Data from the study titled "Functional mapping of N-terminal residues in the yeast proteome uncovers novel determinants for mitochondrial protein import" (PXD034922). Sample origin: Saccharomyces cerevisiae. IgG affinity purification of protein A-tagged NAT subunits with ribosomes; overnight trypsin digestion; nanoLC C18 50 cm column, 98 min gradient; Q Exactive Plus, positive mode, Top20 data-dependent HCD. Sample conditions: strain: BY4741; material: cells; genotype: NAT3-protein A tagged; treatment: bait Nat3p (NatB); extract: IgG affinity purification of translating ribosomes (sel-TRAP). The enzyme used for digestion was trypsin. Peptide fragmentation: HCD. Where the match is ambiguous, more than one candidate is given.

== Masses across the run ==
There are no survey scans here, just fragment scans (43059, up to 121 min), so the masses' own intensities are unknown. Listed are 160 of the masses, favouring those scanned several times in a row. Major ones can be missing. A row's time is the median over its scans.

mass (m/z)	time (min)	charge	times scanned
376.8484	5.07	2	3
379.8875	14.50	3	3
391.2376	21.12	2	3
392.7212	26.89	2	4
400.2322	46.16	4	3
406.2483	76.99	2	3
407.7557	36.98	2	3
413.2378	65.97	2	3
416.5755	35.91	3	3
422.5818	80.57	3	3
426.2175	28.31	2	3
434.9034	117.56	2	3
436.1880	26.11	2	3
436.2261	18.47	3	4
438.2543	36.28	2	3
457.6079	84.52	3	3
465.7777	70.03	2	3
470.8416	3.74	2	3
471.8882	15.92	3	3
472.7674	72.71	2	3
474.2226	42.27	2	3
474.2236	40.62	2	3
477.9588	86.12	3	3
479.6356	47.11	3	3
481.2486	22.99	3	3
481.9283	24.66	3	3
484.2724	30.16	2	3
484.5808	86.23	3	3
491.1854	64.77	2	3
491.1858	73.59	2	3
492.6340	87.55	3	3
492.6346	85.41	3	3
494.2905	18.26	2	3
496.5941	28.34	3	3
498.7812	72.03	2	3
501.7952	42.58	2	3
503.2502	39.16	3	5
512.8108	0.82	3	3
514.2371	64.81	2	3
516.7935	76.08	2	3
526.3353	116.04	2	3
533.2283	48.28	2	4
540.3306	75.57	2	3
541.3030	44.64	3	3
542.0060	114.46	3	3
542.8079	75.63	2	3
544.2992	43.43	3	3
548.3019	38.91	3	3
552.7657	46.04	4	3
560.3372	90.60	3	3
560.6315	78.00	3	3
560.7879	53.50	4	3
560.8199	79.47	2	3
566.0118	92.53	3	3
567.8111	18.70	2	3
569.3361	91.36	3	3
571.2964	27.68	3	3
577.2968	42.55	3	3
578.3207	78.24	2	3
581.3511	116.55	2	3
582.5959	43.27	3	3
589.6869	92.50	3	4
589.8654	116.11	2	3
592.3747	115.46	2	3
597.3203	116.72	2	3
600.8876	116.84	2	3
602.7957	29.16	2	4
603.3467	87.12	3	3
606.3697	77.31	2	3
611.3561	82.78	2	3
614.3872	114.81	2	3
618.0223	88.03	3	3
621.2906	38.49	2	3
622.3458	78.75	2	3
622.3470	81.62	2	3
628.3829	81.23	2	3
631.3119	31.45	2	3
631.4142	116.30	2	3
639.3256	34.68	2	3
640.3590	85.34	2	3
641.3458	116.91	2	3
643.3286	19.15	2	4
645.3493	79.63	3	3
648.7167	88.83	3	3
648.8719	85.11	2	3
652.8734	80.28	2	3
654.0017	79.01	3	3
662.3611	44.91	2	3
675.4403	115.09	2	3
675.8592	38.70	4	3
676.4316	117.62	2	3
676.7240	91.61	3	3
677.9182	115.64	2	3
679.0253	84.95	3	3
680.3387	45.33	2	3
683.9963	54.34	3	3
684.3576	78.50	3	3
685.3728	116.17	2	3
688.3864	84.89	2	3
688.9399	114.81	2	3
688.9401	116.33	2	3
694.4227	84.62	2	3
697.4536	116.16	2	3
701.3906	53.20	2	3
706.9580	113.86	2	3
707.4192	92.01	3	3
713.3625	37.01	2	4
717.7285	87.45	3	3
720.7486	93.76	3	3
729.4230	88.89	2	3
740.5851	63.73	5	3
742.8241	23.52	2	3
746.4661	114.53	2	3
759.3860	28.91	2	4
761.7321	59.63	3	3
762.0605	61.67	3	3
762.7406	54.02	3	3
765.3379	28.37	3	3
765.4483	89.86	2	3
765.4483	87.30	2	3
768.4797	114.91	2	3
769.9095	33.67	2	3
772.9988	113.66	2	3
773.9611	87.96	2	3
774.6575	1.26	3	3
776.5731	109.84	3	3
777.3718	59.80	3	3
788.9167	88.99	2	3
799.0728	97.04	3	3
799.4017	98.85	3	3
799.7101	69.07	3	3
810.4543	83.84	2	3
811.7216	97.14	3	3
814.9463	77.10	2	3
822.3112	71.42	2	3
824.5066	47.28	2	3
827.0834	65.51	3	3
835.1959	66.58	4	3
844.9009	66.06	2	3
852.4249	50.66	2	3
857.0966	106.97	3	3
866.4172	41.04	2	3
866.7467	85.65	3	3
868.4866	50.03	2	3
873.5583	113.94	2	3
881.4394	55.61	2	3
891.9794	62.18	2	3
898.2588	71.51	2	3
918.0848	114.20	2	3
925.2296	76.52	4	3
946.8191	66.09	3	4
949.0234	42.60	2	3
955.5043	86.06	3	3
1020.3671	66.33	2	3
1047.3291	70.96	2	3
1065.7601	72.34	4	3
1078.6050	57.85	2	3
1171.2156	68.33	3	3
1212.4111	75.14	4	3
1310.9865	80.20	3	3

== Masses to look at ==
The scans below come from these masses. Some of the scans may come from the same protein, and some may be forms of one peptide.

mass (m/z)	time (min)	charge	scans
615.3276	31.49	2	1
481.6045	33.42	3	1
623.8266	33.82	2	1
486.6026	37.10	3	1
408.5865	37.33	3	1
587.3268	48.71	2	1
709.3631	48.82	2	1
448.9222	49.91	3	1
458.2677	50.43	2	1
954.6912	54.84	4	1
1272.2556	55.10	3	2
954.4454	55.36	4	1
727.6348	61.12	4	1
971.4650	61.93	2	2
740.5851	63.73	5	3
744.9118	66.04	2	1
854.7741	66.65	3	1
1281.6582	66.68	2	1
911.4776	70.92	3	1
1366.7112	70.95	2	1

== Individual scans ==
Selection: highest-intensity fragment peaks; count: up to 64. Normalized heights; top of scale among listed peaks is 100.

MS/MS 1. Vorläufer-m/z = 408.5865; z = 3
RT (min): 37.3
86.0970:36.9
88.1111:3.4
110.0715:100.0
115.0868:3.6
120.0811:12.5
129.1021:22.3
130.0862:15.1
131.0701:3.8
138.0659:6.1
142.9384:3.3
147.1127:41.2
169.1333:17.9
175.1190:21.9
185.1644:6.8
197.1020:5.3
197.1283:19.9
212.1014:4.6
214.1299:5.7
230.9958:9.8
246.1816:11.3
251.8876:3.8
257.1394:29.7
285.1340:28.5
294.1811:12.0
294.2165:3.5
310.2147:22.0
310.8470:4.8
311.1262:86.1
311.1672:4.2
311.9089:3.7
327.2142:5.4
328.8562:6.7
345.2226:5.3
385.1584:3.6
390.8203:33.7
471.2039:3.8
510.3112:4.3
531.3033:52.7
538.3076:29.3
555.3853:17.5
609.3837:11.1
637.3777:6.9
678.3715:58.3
Fragment matches: none made
Match: no peptide assigned

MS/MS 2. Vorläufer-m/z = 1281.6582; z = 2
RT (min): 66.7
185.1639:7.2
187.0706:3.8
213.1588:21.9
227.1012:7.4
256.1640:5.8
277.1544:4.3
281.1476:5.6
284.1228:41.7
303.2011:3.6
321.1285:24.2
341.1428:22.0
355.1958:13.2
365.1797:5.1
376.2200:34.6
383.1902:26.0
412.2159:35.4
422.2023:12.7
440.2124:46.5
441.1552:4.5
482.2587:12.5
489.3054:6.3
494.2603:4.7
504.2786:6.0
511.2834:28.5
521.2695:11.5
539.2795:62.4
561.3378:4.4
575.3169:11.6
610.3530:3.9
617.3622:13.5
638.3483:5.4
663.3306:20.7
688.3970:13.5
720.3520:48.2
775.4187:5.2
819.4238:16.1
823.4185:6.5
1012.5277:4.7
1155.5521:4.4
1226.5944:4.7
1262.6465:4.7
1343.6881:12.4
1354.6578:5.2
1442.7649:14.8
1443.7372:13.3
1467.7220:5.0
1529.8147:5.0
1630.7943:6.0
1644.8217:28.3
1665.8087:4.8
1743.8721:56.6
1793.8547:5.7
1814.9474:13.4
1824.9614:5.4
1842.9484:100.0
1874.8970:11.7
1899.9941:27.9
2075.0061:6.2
Fragment matches: 281.15 y2 | 663.33 y6 | 720.35 y7 | 819.42 y8 | 1874.90 y19 | 213.16 b2 | 376.22 b3 | 489.31 b4 | 617.36 b6 | 688.40 b7 | 775.42 b8 | 1343.69 b14 | 1442.76 b15 | 1644.82 b17 | 1743.87 b18 | 1842.95 b19 | 1899.99 b20 | 1824.96 b19-18 | 185.16 a2 | 1814.95 a19 | 187.07 EG internal | 227.10 PE internal | 256.16 VVG internal | 277.15 LY internal | 284.12 GPE internal | 341.14 GPEG internal | 383.19 VGPE internal | 482.26 PEGVV internal
Match: VLYLGAASGTSVSHVSDVVGPEGVVY
Match confidence: 99%

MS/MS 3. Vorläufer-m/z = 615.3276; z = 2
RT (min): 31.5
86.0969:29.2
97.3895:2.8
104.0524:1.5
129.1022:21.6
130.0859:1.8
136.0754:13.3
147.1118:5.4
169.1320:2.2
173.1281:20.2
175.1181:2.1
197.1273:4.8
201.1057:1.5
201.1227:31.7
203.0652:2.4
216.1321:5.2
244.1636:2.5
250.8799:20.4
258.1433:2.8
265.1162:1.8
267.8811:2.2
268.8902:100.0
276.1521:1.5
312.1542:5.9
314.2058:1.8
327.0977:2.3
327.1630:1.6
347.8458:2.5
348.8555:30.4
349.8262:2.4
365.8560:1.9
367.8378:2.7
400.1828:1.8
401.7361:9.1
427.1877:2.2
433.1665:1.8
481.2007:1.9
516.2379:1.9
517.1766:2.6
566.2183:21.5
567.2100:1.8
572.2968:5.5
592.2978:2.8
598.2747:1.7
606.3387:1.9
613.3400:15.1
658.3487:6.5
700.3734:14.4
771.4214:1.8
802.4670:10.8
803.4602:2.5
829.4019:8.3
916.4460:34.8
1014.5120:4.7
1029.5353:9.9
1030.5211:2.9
Fragment matches: 175.12 y1 | 613.34 y5 | 700.37 y6 | 916.45 y8 | 1029.54 y9 | 201.12 b2 | 314.21 b3 | 173.13 a2 | 86.10 imm(L/I)
Match: SLISESPQNVR
Match confidence: 99%

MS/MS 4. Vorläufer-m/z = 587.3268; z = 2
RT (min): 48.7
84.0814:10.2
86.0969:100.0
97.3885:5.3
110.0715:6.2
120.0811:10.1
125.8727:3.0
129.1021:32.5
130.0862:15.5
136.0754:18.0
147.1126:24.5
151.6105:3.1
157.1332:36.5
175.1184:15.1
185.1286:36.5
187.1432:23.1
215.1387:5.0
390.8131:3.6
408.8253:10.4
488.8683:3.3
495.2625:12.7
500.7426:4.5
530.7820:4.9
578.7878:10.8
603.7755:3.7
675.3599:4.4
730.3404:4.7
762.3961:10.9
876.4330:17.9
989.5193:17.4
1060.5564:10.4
Fragment matches: 147.11 y1 | 675.36 y5 | 762.40 y6 | 876.43 y7 | 989.52 y8 | 495.26 y8(2+) | 1060.56 y9 | 530.78 y9(2+) | 185.13 b2 | 129.10 y1-18 | 130.09 y1-17 | 157.13 a2 | 84.08 imm(K-17) | 86.10 imm(L/I) | 110.07 imm(H) | 120.08 imm(F)
Match: IALNSHMFLK
Match confidence: 99%

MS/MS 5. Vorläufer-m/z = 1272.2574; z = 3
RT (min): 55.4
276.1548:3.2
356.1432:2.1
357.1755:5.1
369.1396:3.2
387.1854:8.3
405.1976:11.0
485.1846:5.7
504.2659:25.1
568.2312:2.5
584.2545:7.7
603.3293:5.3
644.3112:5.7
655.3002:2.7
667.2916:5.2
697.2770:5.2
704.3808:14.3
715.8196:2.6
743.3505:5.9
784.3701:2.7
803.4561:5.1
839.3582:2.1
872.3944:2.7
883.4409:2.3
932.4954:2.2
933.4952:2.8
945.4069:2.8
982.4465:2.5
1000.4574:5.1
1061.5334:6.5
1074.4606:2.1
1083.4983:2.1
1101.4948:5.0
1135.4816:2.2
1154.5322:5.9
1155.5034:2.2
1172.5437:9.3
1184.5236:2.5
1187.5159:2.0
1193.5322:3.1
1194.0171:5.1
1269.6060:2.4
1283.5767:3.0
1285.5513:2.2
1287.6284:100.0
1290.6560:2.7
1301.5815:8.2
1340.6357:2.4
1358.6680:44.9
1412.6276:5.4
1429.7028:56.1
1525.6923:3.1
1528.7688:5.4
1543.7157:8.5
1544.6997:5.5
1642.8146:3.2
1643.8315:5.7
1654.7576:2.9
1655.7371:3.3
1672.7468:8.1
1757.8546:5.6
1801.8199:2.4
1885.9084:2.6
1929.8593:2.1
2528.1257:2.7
Fragment matches: 276.15 y2 | 405.20 y3 | 504.27 y4 | 603.33 y5 | 704.38 y6 | 803.46 y7 | 932.50 y8 | 1061.53 y9 | 1287.63 y11 | 644.31 y11(2+) | 1358.67 y12 | 1429.70 y13 | 1528.77 y14 | 1642.81 y15 | 1757.85 y16 | 1885.91 y17 | 357.18 b3 | 743.35 b6 | 872.39 b7 | 1000.46 b8 | 1101.49 b9 | 1172.54 b10 | 1301.58 b11 | 715.82 b12(2+) | 1543.72 b13 | 1672.75 b14 | 1929.86 b16 | 1193.53 b20(2+) | 2528.13 b22 | 387.19 y3-18 | 1269.61 y11-18 | 1340.64 y12-18 | 982.45 b8-18 | 1083.50 b9-18 | 1154.53 b10-18 | 1155.50 b10-17 | 1283.58 b11-18 | 1412.63 b12-18 | 1525.69 b13-18 | 1654.76 b14-18 | 1655.74 b14-17 | 1135.48 b19-17(2+) | 1184.52 b20-18(2+) | 356.14 PEE internal | 485.18 PEEE internal | 584.25 PEEEV internal | 1643.83 y15+i
Match: EQVKEEEQTAEELEQEQDNVAAPEEEVTVVEEK
Match confidence: 99%

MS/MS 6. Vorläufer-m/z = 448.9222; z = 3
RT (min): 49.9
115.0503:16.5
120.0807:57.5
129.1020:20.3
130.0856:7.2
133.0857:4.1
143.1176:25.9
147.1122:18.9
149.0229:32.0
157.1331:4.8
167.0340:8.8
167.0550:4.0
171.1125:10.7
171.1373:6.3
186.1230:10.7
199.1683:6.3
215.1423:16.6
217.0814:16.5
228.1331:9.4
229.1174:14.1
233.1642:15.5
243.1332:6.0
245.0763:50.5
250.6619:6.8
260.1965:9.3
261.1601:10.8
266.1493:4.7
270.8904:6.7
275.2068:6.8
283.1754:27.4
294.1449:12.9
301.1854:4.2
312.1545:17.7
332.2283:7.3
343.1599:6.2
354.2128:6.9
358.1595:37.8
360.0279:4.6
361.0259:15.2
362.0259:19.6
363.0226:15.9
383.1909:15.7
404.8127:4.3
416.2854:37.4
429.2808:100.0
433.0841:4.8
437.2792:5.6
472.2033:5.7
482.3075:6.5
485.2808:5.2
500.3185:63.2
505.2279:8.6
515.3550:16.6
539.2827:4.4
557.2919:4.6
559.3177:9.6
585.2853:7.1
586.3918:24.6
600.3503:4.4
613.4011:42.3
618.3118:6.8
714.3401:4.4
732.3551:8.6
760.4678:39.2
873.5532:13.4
Fragment matches: 147.11 y1 | 275.21 y2 | 332.23 y3 | 429.28 y4 | 215.14 y4(2+) | 500.32 y5 | 250.66 y5(2+) | 613.40 y6 | 760.47 y7 | 873.55 y8 | 437.28 y8(2+) | 559.32 y10(2+) | 115.05 b2 | 228.13 b3 | 343.16 b4 | 472.20 b5 | 585.29 b6 | 732.36 b7 | 129.10 y1-18 | 130.09 y1-17 | 714.34 b7-18 | 557.29 a6 | 143.12 GL-28 internal | 171.11 GL internal | 186.12 GK internal | 217.08 DE-28 internal | 229.12 LD internal | 233.16 LF-28 internal | 243.13 EL internal | 245.08 DE internal | 261.16 LF internal | 283.18 PGK internal | 354.21 APGK internal | 358.16 LDE internal | 505.23 DELF internal | 120.08 imm(F)
Match: GGLDELFIAPGKK
Match confidence: 99%

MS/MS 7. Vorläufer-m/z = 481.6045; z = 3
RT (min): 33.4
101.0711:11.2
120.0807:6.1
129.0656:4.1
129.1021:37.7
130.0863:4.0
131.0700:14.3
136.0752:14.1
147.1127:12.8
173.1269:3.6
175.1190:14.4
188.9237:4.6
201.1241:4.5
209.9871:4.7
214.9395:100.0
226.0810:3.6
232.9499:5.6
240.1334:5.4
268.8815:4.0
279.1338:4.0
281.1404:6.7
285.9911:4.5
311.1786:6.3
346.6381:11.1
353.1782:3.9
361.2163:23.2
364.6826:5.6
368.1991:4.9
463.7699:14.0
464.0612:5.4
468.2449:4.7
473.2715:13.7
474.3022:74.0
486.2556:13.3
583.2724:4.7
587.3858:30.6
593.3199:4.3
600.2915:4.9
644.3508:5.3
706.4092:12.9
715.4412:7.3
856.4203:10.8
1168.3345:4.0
Fragment matches: 175.12 y1 | 361.22 y3 | 474.30 y4 | 587.39 y5 | 715.44 y6 | 486.26 b4 | 600.29 b5 | 364.68 b6(2+) | 856.42 b7 | 240.13 b2-18 | 468.24 b4-18 | 583.27 b5-17 | 101.07 imm(Q)
Match: KEDLNQQIISVR
Match confidence: 99%

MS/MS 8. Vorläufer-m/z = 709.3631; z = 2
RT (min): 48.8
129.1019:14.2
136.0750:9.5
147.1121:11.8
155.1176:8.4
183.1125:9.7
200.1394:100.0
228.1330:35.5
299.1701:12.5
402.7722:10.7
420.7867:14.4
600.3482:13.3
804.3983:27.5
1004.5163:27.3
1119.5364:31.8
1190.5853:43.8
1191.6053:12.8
Fragment matches: 147.11 y1 | 804.40 y7 | 1004.52 y9 | 1119.54 y10 | 1190.59 y11 | 228.13 b2 | 299.17 b3 | 129.10 y1-18 | 200.14 a2
Match: NLADSIDSDQLVK
Match confidence: 90%

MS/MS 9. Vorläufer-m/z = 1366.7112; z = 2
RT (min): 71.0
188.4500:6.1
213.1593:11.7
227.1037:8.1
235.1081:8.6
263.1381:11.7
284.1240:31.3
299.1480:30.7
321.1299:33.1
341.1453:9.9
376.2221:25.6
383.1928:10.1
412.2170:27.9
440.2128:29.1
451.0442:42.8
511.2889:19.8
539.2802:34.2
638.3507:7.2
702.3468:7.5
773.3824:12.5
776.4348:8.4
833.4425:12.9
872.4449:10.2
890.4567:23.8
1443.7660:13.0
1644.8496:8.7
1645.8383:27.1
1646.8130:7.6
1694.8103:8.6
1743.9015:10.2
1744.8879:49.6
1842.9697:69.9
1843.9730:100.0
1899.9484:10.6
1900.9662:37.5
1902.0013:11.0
Against scan 2, the neutral mass is about 170.11 Da heavier. Recurring here: scan 2's b2, b3, b17, b18 and b19. Moved by the same mass: that scan's y6 to 833.44 (y8 here), y7 to 890.46 (y9 here).
Fragment matches: 833.44 y8 | 890.46 y9 | 1900.97 y19 | 213.16 b2 | 376.22 b3 | 1644.85 b17 | 1743.90 b18 | 872.44 b18(2+) | 1842.97 b19 | 1899.95 b20 | 284.12 GPE internal | 341.15 GPEG internal | 383.19 VGPE internal | 1843.97 b19+i
Match: VLYLGAASGTSVSHVSDVVGPEGVVYAV
Match confidence: 90%

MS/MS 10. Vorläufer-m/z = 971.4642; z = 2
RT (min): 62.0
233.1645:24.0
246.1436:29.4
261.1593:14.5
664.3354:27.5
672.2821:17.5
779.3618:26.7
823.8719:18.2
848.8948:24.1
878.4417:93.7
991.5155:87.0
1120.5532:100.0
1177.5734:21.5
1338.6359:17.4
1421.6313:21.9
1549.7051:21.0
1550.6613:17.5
Fragment matches: 878.44 y8 | 991.52 y9 | 1177.57 b9
Match: WIDYMQNLLEVSSTDK
Match confidence: 35%

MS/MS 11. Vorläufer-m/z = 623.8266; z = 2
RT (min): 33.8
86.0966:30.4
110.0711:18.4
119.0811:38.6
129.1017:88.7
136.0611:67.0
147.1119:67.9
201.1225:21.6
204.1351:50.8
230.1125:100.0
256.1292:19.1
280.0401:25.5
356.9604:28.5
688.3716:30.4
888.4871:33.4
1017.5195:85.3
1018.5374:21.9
Fragment matches: 147.11 y1 | 204.14 y2 | 688.37 y6 | 888.49 y8 | 1017.52 y9 | 230.11 b2 | 129.10 y1-18 | 201.12 SI internal | 86.10 imm(L/I) | 110.07 imm(H)
Match: TQESIFSHIGK
Match confidence: 99%

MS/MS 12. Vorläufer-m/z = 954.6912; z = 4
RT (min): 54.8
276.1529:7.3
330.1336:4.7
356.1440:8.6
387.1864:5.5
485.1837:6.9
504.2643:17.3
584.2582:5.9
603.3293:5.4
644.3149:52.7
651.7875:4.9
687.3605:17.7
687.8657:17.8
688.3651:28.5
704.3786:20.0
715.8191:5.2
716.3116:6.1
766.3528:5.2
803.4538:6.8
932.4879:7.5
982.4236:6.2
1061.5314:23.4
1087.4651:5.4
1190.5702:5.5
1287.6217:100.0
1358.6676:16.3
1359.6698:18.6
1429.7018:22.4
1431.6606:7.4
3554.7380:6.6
Fragment matches: 276.15 y2 | 504.26 y4 | 603.33 y5 | 704.38 y6 | 803.45 y7 | 932.49 y8 | 1061.53 y9 | 1190.57 y10 | 1287.62 y11 | 644.31 y11(2+) | 1358.67 y12 | 1429.70 y13 | 651.79 b11(2+) | 716.31 b12(2+) | 1087.47 b18(2+) | 387.19 y3-18 | 687.36 y6-17 | 356.14 PEE internal | 485.18 PEEE internal | 1359.67 y12+i
Match: EQ[+0.9840]VKEEEQTAEELEQEQDNVAAPEEEVTVVEEK
Match confidence: 25%
Runners-up: EQVKEEEQ[+0.9840]TAEELEQEQDNVAAPEEEVTVVEEK, 25%; EQVKEEEQTAEELEQEQDN[+0.9840]VAAPEEEVTVVEEK, 20%; EQVKEEEQTAEELEQEQDNVAAPEEEVTVVEEK as its M+1 isotope, 5%

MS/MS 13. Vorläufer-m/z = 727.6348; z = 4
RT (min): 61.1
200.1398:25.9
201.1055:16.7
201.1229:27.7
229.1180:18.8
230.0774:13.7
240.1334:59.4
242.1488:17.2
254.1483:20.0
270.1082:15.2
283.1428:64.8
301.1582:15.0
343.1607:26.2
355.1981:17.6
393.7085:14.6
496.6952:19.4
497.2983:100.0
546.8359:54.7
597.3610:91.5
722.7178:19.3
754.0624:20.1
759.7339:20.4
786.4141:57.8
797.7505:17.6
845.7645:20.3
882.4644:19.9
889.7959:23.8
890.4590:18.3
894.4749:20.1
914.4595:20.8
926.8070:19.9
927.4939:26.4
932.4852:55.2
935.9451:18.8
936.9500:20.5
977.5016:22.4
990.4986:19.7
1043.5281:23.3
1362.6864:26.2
Fragment matches: none made
Match: no reliable match

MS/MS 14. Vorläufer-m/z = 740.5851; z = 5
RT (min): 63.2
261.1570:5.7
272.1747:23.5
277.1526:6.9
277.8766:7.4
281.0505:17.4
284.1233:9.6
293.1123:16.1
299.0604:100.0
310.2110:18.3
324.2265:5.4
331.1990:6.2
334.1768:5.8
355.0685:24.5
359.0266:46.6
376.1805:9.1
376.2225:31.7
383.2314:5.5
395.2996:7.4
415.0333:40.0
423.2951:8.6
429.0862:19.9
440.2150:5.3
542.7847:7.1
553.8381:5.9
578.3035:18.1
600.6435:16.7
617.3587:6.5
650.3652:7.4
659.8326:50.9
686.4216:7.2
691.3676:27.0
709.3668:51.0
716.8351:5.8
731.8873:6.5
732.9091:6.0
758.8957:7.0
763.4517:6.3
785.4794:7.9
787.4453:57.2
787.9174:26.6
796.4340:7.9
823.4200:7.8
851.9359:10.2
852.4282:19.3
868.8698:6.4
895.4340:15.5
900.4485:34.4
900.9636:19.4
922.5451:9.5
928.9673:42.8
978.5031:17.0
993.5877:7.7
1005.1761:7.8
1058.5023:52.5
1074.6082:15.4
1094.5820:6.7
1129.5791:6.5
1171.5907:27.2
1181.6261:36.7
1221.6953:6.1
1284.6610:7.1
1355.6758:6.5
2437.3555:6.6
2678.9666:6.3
Fragment matches: 542.78 y9(2+) | 578.30 y10(2+) | 659.83 y11(2+) | 709.37 y12(2+) | 758.90 y13(2+) | 851.94 y15(2+) | 900.45 y16(2+) | 600.64 y16(3+) | 928.97 y17(2+) | 978.50 y18(2+) | 376.22 b3 | 617.36 b6 | 691.37 y6-18 | 284.12 GPE internal | 334.18 YLG internal
Match: VLYLGAASGTSVSHVSDVVGPEGVVYAVEFSHRPGR
Match confidence: 90%

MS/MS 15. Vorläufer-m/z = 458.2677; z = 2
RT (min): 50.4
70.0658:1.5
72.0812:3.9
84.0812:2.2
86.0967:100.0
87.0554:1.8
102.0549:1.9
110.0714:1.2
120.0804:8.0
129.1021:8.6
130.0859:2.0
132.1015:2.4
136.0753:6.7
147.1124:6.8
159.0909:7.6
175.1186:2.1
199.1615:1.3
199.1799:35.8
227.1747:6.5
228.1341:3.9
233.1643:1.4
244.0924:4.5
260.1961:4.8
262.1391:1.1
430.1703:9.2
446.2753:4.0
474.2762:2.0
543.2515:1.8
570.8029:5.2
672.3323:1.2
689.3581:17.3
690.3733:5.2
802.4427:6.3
Fragment matches: 147.11 y1 | 260.20 y2 | 446.28 y3 | 689.36 y5 | 802.44 y6 | 227.17 b2 | 129.10 y1-18 | 130.09 y1-17 | 672.33 y5-17 | 199.18 a2 | 228.13 LN internal | 244.09 NE internal | 430.17 NEW internal | 543.25 LNEW internal | 84.08 imm(K-17) | 86.10 imm(L/I) | 87.06 imm(N) | 102.05 imm(E) | 159.09 imm(W)
Match: LLNEWLK
Match confidence: 90%

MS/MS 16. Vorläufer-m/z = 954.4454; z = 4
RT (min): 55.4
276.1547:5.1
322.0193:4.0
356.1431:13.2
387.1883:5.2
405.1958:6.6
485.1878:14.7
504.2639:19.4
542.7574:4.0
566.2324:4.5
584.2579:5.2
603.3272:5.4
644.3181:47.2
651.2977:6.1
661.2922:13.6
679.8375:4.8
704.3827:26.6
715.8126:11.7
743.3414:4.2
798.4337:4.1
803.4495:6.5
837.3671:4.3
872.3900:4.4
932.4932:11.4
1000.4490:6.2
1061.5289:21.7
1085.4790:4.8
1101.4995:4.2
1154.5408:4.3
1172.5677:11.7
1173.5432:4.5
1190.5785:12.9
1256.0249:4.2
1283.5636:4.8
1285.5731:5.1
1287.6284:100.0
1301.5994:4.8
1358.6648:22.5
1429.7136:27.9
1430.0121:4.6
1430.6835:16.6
The same neutral mass as scan 5, at another charge and at about the same time. The peaks in common include that scan's y6, y7, y8, y9, y11, y11(2+), y12 and y13.
Fragment matches: 276.15 y2 | 405.20 y3 | 504.26 y4 | 603.33 y5 | 704.38 y6 | 803.45 y7 | 932.49 y8 | 1061.53 y9 | 1190.58 y10 | 1287.63 y11 | 644.32 y11(2+) | 1358.66 y12 | 679.84 y12(2+) | 1429.71 y13 | 872.39 b7 | 1000.45 b8 | 1101.50 b9 | 1301.60 b11 | 651.30 b11(2+) | 715.81 b12(2+) | 387.19 y3-18 | 1172.57 y10-18 | 1173.54 y10-17 | 1154.54 b10-18 | 1283.56 b11-18 | 356.14 PEE internal | 485.19 PEEE internal | 584.26 PEEEV internal
Match: EQVKEEEQTAEELEQEQDNVAAPEEEVTVVEEK
Match confidence: 99%

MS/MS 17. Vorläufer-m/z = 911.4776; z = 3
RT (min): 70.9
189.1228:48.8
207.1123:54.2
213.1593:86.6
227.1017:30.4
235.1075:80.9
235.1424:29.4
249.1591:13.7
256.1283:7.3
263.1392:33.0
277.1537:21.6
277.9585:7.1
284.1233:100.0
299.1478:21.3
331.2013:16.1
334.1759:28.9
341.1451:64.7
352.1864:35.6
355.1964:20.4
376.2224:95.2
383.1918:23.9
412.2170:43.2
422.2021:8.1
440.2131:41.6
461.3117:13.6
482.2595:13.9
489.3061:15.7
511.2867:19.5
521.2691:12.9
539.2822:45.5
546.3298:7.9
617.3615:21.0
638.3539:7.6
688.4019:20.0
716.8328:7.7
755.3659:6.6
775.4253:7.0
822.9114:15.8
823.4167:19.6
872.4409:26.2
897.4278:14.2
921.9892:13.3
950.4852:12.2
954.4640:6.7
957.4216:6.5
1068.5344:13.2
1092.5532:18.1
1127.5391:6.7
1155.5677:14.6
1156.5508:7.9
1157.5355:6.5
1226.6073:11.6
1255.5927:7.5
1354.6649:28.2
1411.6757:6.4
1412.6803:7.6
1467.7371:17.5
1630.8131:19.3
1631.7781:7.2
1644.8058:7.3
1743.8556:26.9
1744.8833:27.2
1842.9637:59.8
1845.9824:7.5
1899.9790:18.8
The same neutral mass as scan 9, at another charge and at about the same time. Recurring here: that scan's b2, b3, b18(2+), b19 and b20.
Fragment matches: 189.12 y2 | 352.19 y3 | 213.16 b2 | 376.22 b3 | 489.31 b4 | 546.33 b5 | 617.36 b6 | 688.40 b7 | 775.43 b8 | 1644.81 b17 | 822.91 b17(2+) | 872.44 b18(2+) | 1842.96 b19 | 921.99 b19(2+) | 1899.98 b20 | 950.49 b20(2+) | 334.18 y3-18 | 461.31 a4 | 284.12 GPE internal | 341.15 GPEG internal | 383.19 VGPE internal | 482.26 PEGVV internal | 823.42 b17(2+)+i
Match: VLYLGAASGTSVSHVSDVVGPEGVVYAV
Match confidence: 90%

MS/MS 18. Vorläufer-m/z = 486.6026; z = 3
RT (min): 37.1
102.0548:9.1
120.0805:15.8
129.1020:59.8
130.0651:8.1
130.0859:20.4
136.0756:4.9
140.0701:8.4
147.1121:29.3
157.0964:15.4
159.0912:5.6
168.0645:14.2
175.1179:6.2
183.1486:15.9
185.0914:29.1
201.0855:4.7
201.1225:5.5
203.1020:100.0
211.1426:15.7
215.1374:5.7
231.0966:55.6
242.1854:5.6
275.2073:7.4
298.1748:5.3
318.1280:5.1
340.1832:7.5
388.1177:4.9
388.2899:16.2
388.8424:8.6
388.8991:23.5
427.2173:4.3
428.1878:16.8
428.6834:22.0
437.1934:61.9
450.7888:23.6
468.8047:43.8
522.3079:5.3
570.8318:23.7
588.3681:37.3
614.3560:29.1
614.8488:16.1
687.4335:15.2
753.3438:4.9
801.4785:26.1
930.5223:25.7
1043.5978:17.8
Fragment matches: 147.11 y1 | 275.21 y2 | 388.29 y3 | 588.37 y5 | 687.43 y6 | 801.48 y7 | 930.52 y8 | 1043.60 y9 | 522.31 y9(2+) | 570.83 y10(2+) | 231.10 b2 | 318.13 b3 | 129.10 y1-18 | 130.09 y1-17 | 753.34 b7-18 | 203.10 a2 | 157.10 SP-28 internal | 183.15 PL-28 internal | 185.09 SP internal | 201.09 AE internal | 211.14 PL internal | 242.19 LK internal | 298.17 SPL internal | 340.18 PLE internal | 427.22 ESPL internal | 102.05 imm(E)
Match: TESPLENVAELKK
Match confidence: 90%

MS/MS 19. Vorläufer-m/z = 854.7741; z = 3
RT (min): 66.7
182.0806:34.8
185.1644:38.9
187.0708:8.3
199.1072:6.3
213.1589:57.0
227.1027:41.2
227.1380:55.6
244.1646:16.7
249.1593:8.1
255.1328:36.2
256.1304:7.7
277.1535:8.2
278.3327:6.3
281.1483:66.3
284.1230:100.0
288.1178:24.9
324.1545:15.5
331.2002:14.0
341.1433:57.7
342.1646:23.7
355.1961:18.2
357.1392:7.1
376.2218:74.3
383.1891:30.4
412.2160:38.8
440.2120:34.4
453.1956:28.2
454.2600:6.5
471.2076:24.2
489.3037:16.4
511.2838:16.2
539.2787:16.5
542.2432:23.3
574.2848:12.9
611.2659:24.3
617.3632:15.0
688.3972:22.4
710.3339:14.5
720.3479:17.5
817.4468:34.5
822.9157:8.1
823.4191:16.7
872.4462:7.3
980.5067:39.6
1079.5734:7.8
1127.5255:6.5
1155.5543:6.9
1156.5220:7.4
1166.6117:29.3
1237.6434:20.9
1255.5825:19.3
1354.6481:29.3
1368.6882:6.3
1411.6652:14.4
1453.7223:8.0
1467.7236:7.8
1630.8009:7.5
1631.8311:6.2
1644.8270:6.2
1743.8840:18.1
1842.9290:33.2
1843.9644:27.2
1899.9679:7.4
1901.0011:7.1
The same neutral mass as scan 2, at another charge and at about the same time. Shared peaks include scan 2's b4, b6, b7, b17, b18, b20, y2 and y7.
Fragment matches: 182.08 y1 | 281.15 y2 | 720.35 y7 | 213.16 b2 | 376.22 b3 | 489.30 b4 | 617.36 b6 | 688.40 b7 | 1644.83 b17 | 822.92 b17(2+) | 1743.88 b18 | 872.45 b18(2+) | 1899.97 b20 | 185.16 a2 | 284.12 GPE internal | 341.14 GPEG internal | 383.19 VGPE internal
Match: VLYLGAASGTSVSHVSDVVGPEGVVY
Match confidence: 90%

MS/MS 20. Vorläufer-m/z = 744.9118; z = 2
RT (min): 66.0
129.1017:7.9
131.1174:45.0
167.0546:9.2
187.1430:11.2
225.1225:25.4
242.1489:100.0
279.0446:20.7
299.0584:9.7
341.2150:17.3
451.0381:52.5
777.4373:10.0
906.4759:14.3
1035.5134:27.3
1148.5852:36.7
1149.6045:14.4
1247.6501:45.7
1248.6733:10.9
Fragment matches: 777.44 y7 | 906.48 y8 | 1035.51 y9 | 1148.59 y10 | 1247.65 y11 | 242.15 b2 | 341.22 b3 | 129.10 y1-18 | 225.12 b2-17
Match: LQVLEETIESLSK
Match confidence: 90%

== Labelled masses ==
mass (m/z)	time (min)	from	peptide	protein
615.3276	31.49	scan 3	SLISESPQNVR	AME1
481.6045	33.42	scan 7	KEDLNQQIISVR	AME1
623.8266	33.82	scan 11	TQESIFSHIGK	IPI3
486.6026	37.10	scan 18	TESPLENVAELKK	DEF1
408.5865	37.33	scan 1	unknown	-
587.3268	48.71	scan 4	IALNSHMFLK	NOP1
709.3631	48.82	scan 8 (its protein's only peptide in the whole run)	NLADSIDSDQLVK	HSH49 (rests on one peptide)
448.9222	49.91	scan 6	GGLDELFIAPGKK	NOP1
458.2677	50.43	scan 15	LLNEWLK	MSH2
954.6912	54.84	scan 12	EQ[+0.9840]VKEEEQTAEELEQEQDNVAAPEEEVTVVEEK (only a guess)	DEF1, if the peptide is right
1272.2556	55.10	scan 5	EQVKEEEQTAEELEQEQDNVAAPEEEVTVVEEK	DEF1
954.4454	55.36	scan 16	EQVKEEEQTAEELEQEQDNVAAPEEEVTVVEEK	DEF1
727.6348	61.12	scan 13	unknown	-
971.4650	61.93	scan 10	WIDYMQNLLEVSSTDK (only a guess)	ARC1, if the peptide is right
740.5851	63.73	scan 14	VLYLGAASGTSVSHVSDVVGPEGVVYAVEFSHRPGR	NOP1
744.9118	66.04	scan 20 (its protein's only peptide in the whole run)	LQVLEETIESLSK	YAP5 (rests on one peptide)
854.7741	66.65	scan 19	VLYLGAASGTSVSHVSDVVGPEGVVY	NOP1
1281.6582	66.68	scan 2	VLYLGAASGTSVSHVSDVVGPEGVVY	NOP1
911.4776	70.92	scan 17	VLYLGAASGTSVSHVSDVVGPEGVVYAV	NOP1
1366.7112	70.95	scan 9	VLYLGAASGTSVSHVSDVVGPEGVVYAV	NOP1

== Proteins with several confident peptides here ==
- Scans 2, 4, 6, 9, 14, 17 and 19: 5 peptides of rRNA 2'-O-methyltransferase fibrillarin (NOP1, P15646). These scans cover residues 157-205 and 253-262 of its 327 residues.
- Scans 3 and 7: 2 peptides of Inner kinetochore subunit AME1 (AME1, P38313). These scans cover residues 96-106 and 213-224 of its 324 residues.
- Scans 5, 16 and 18: 2 peptides of RNA polymerase II degradation factor 1 (DEF1, P35732). These scans cover residues 258-270 and 330-362 of its 738 residues. Scan 12 may belong here too.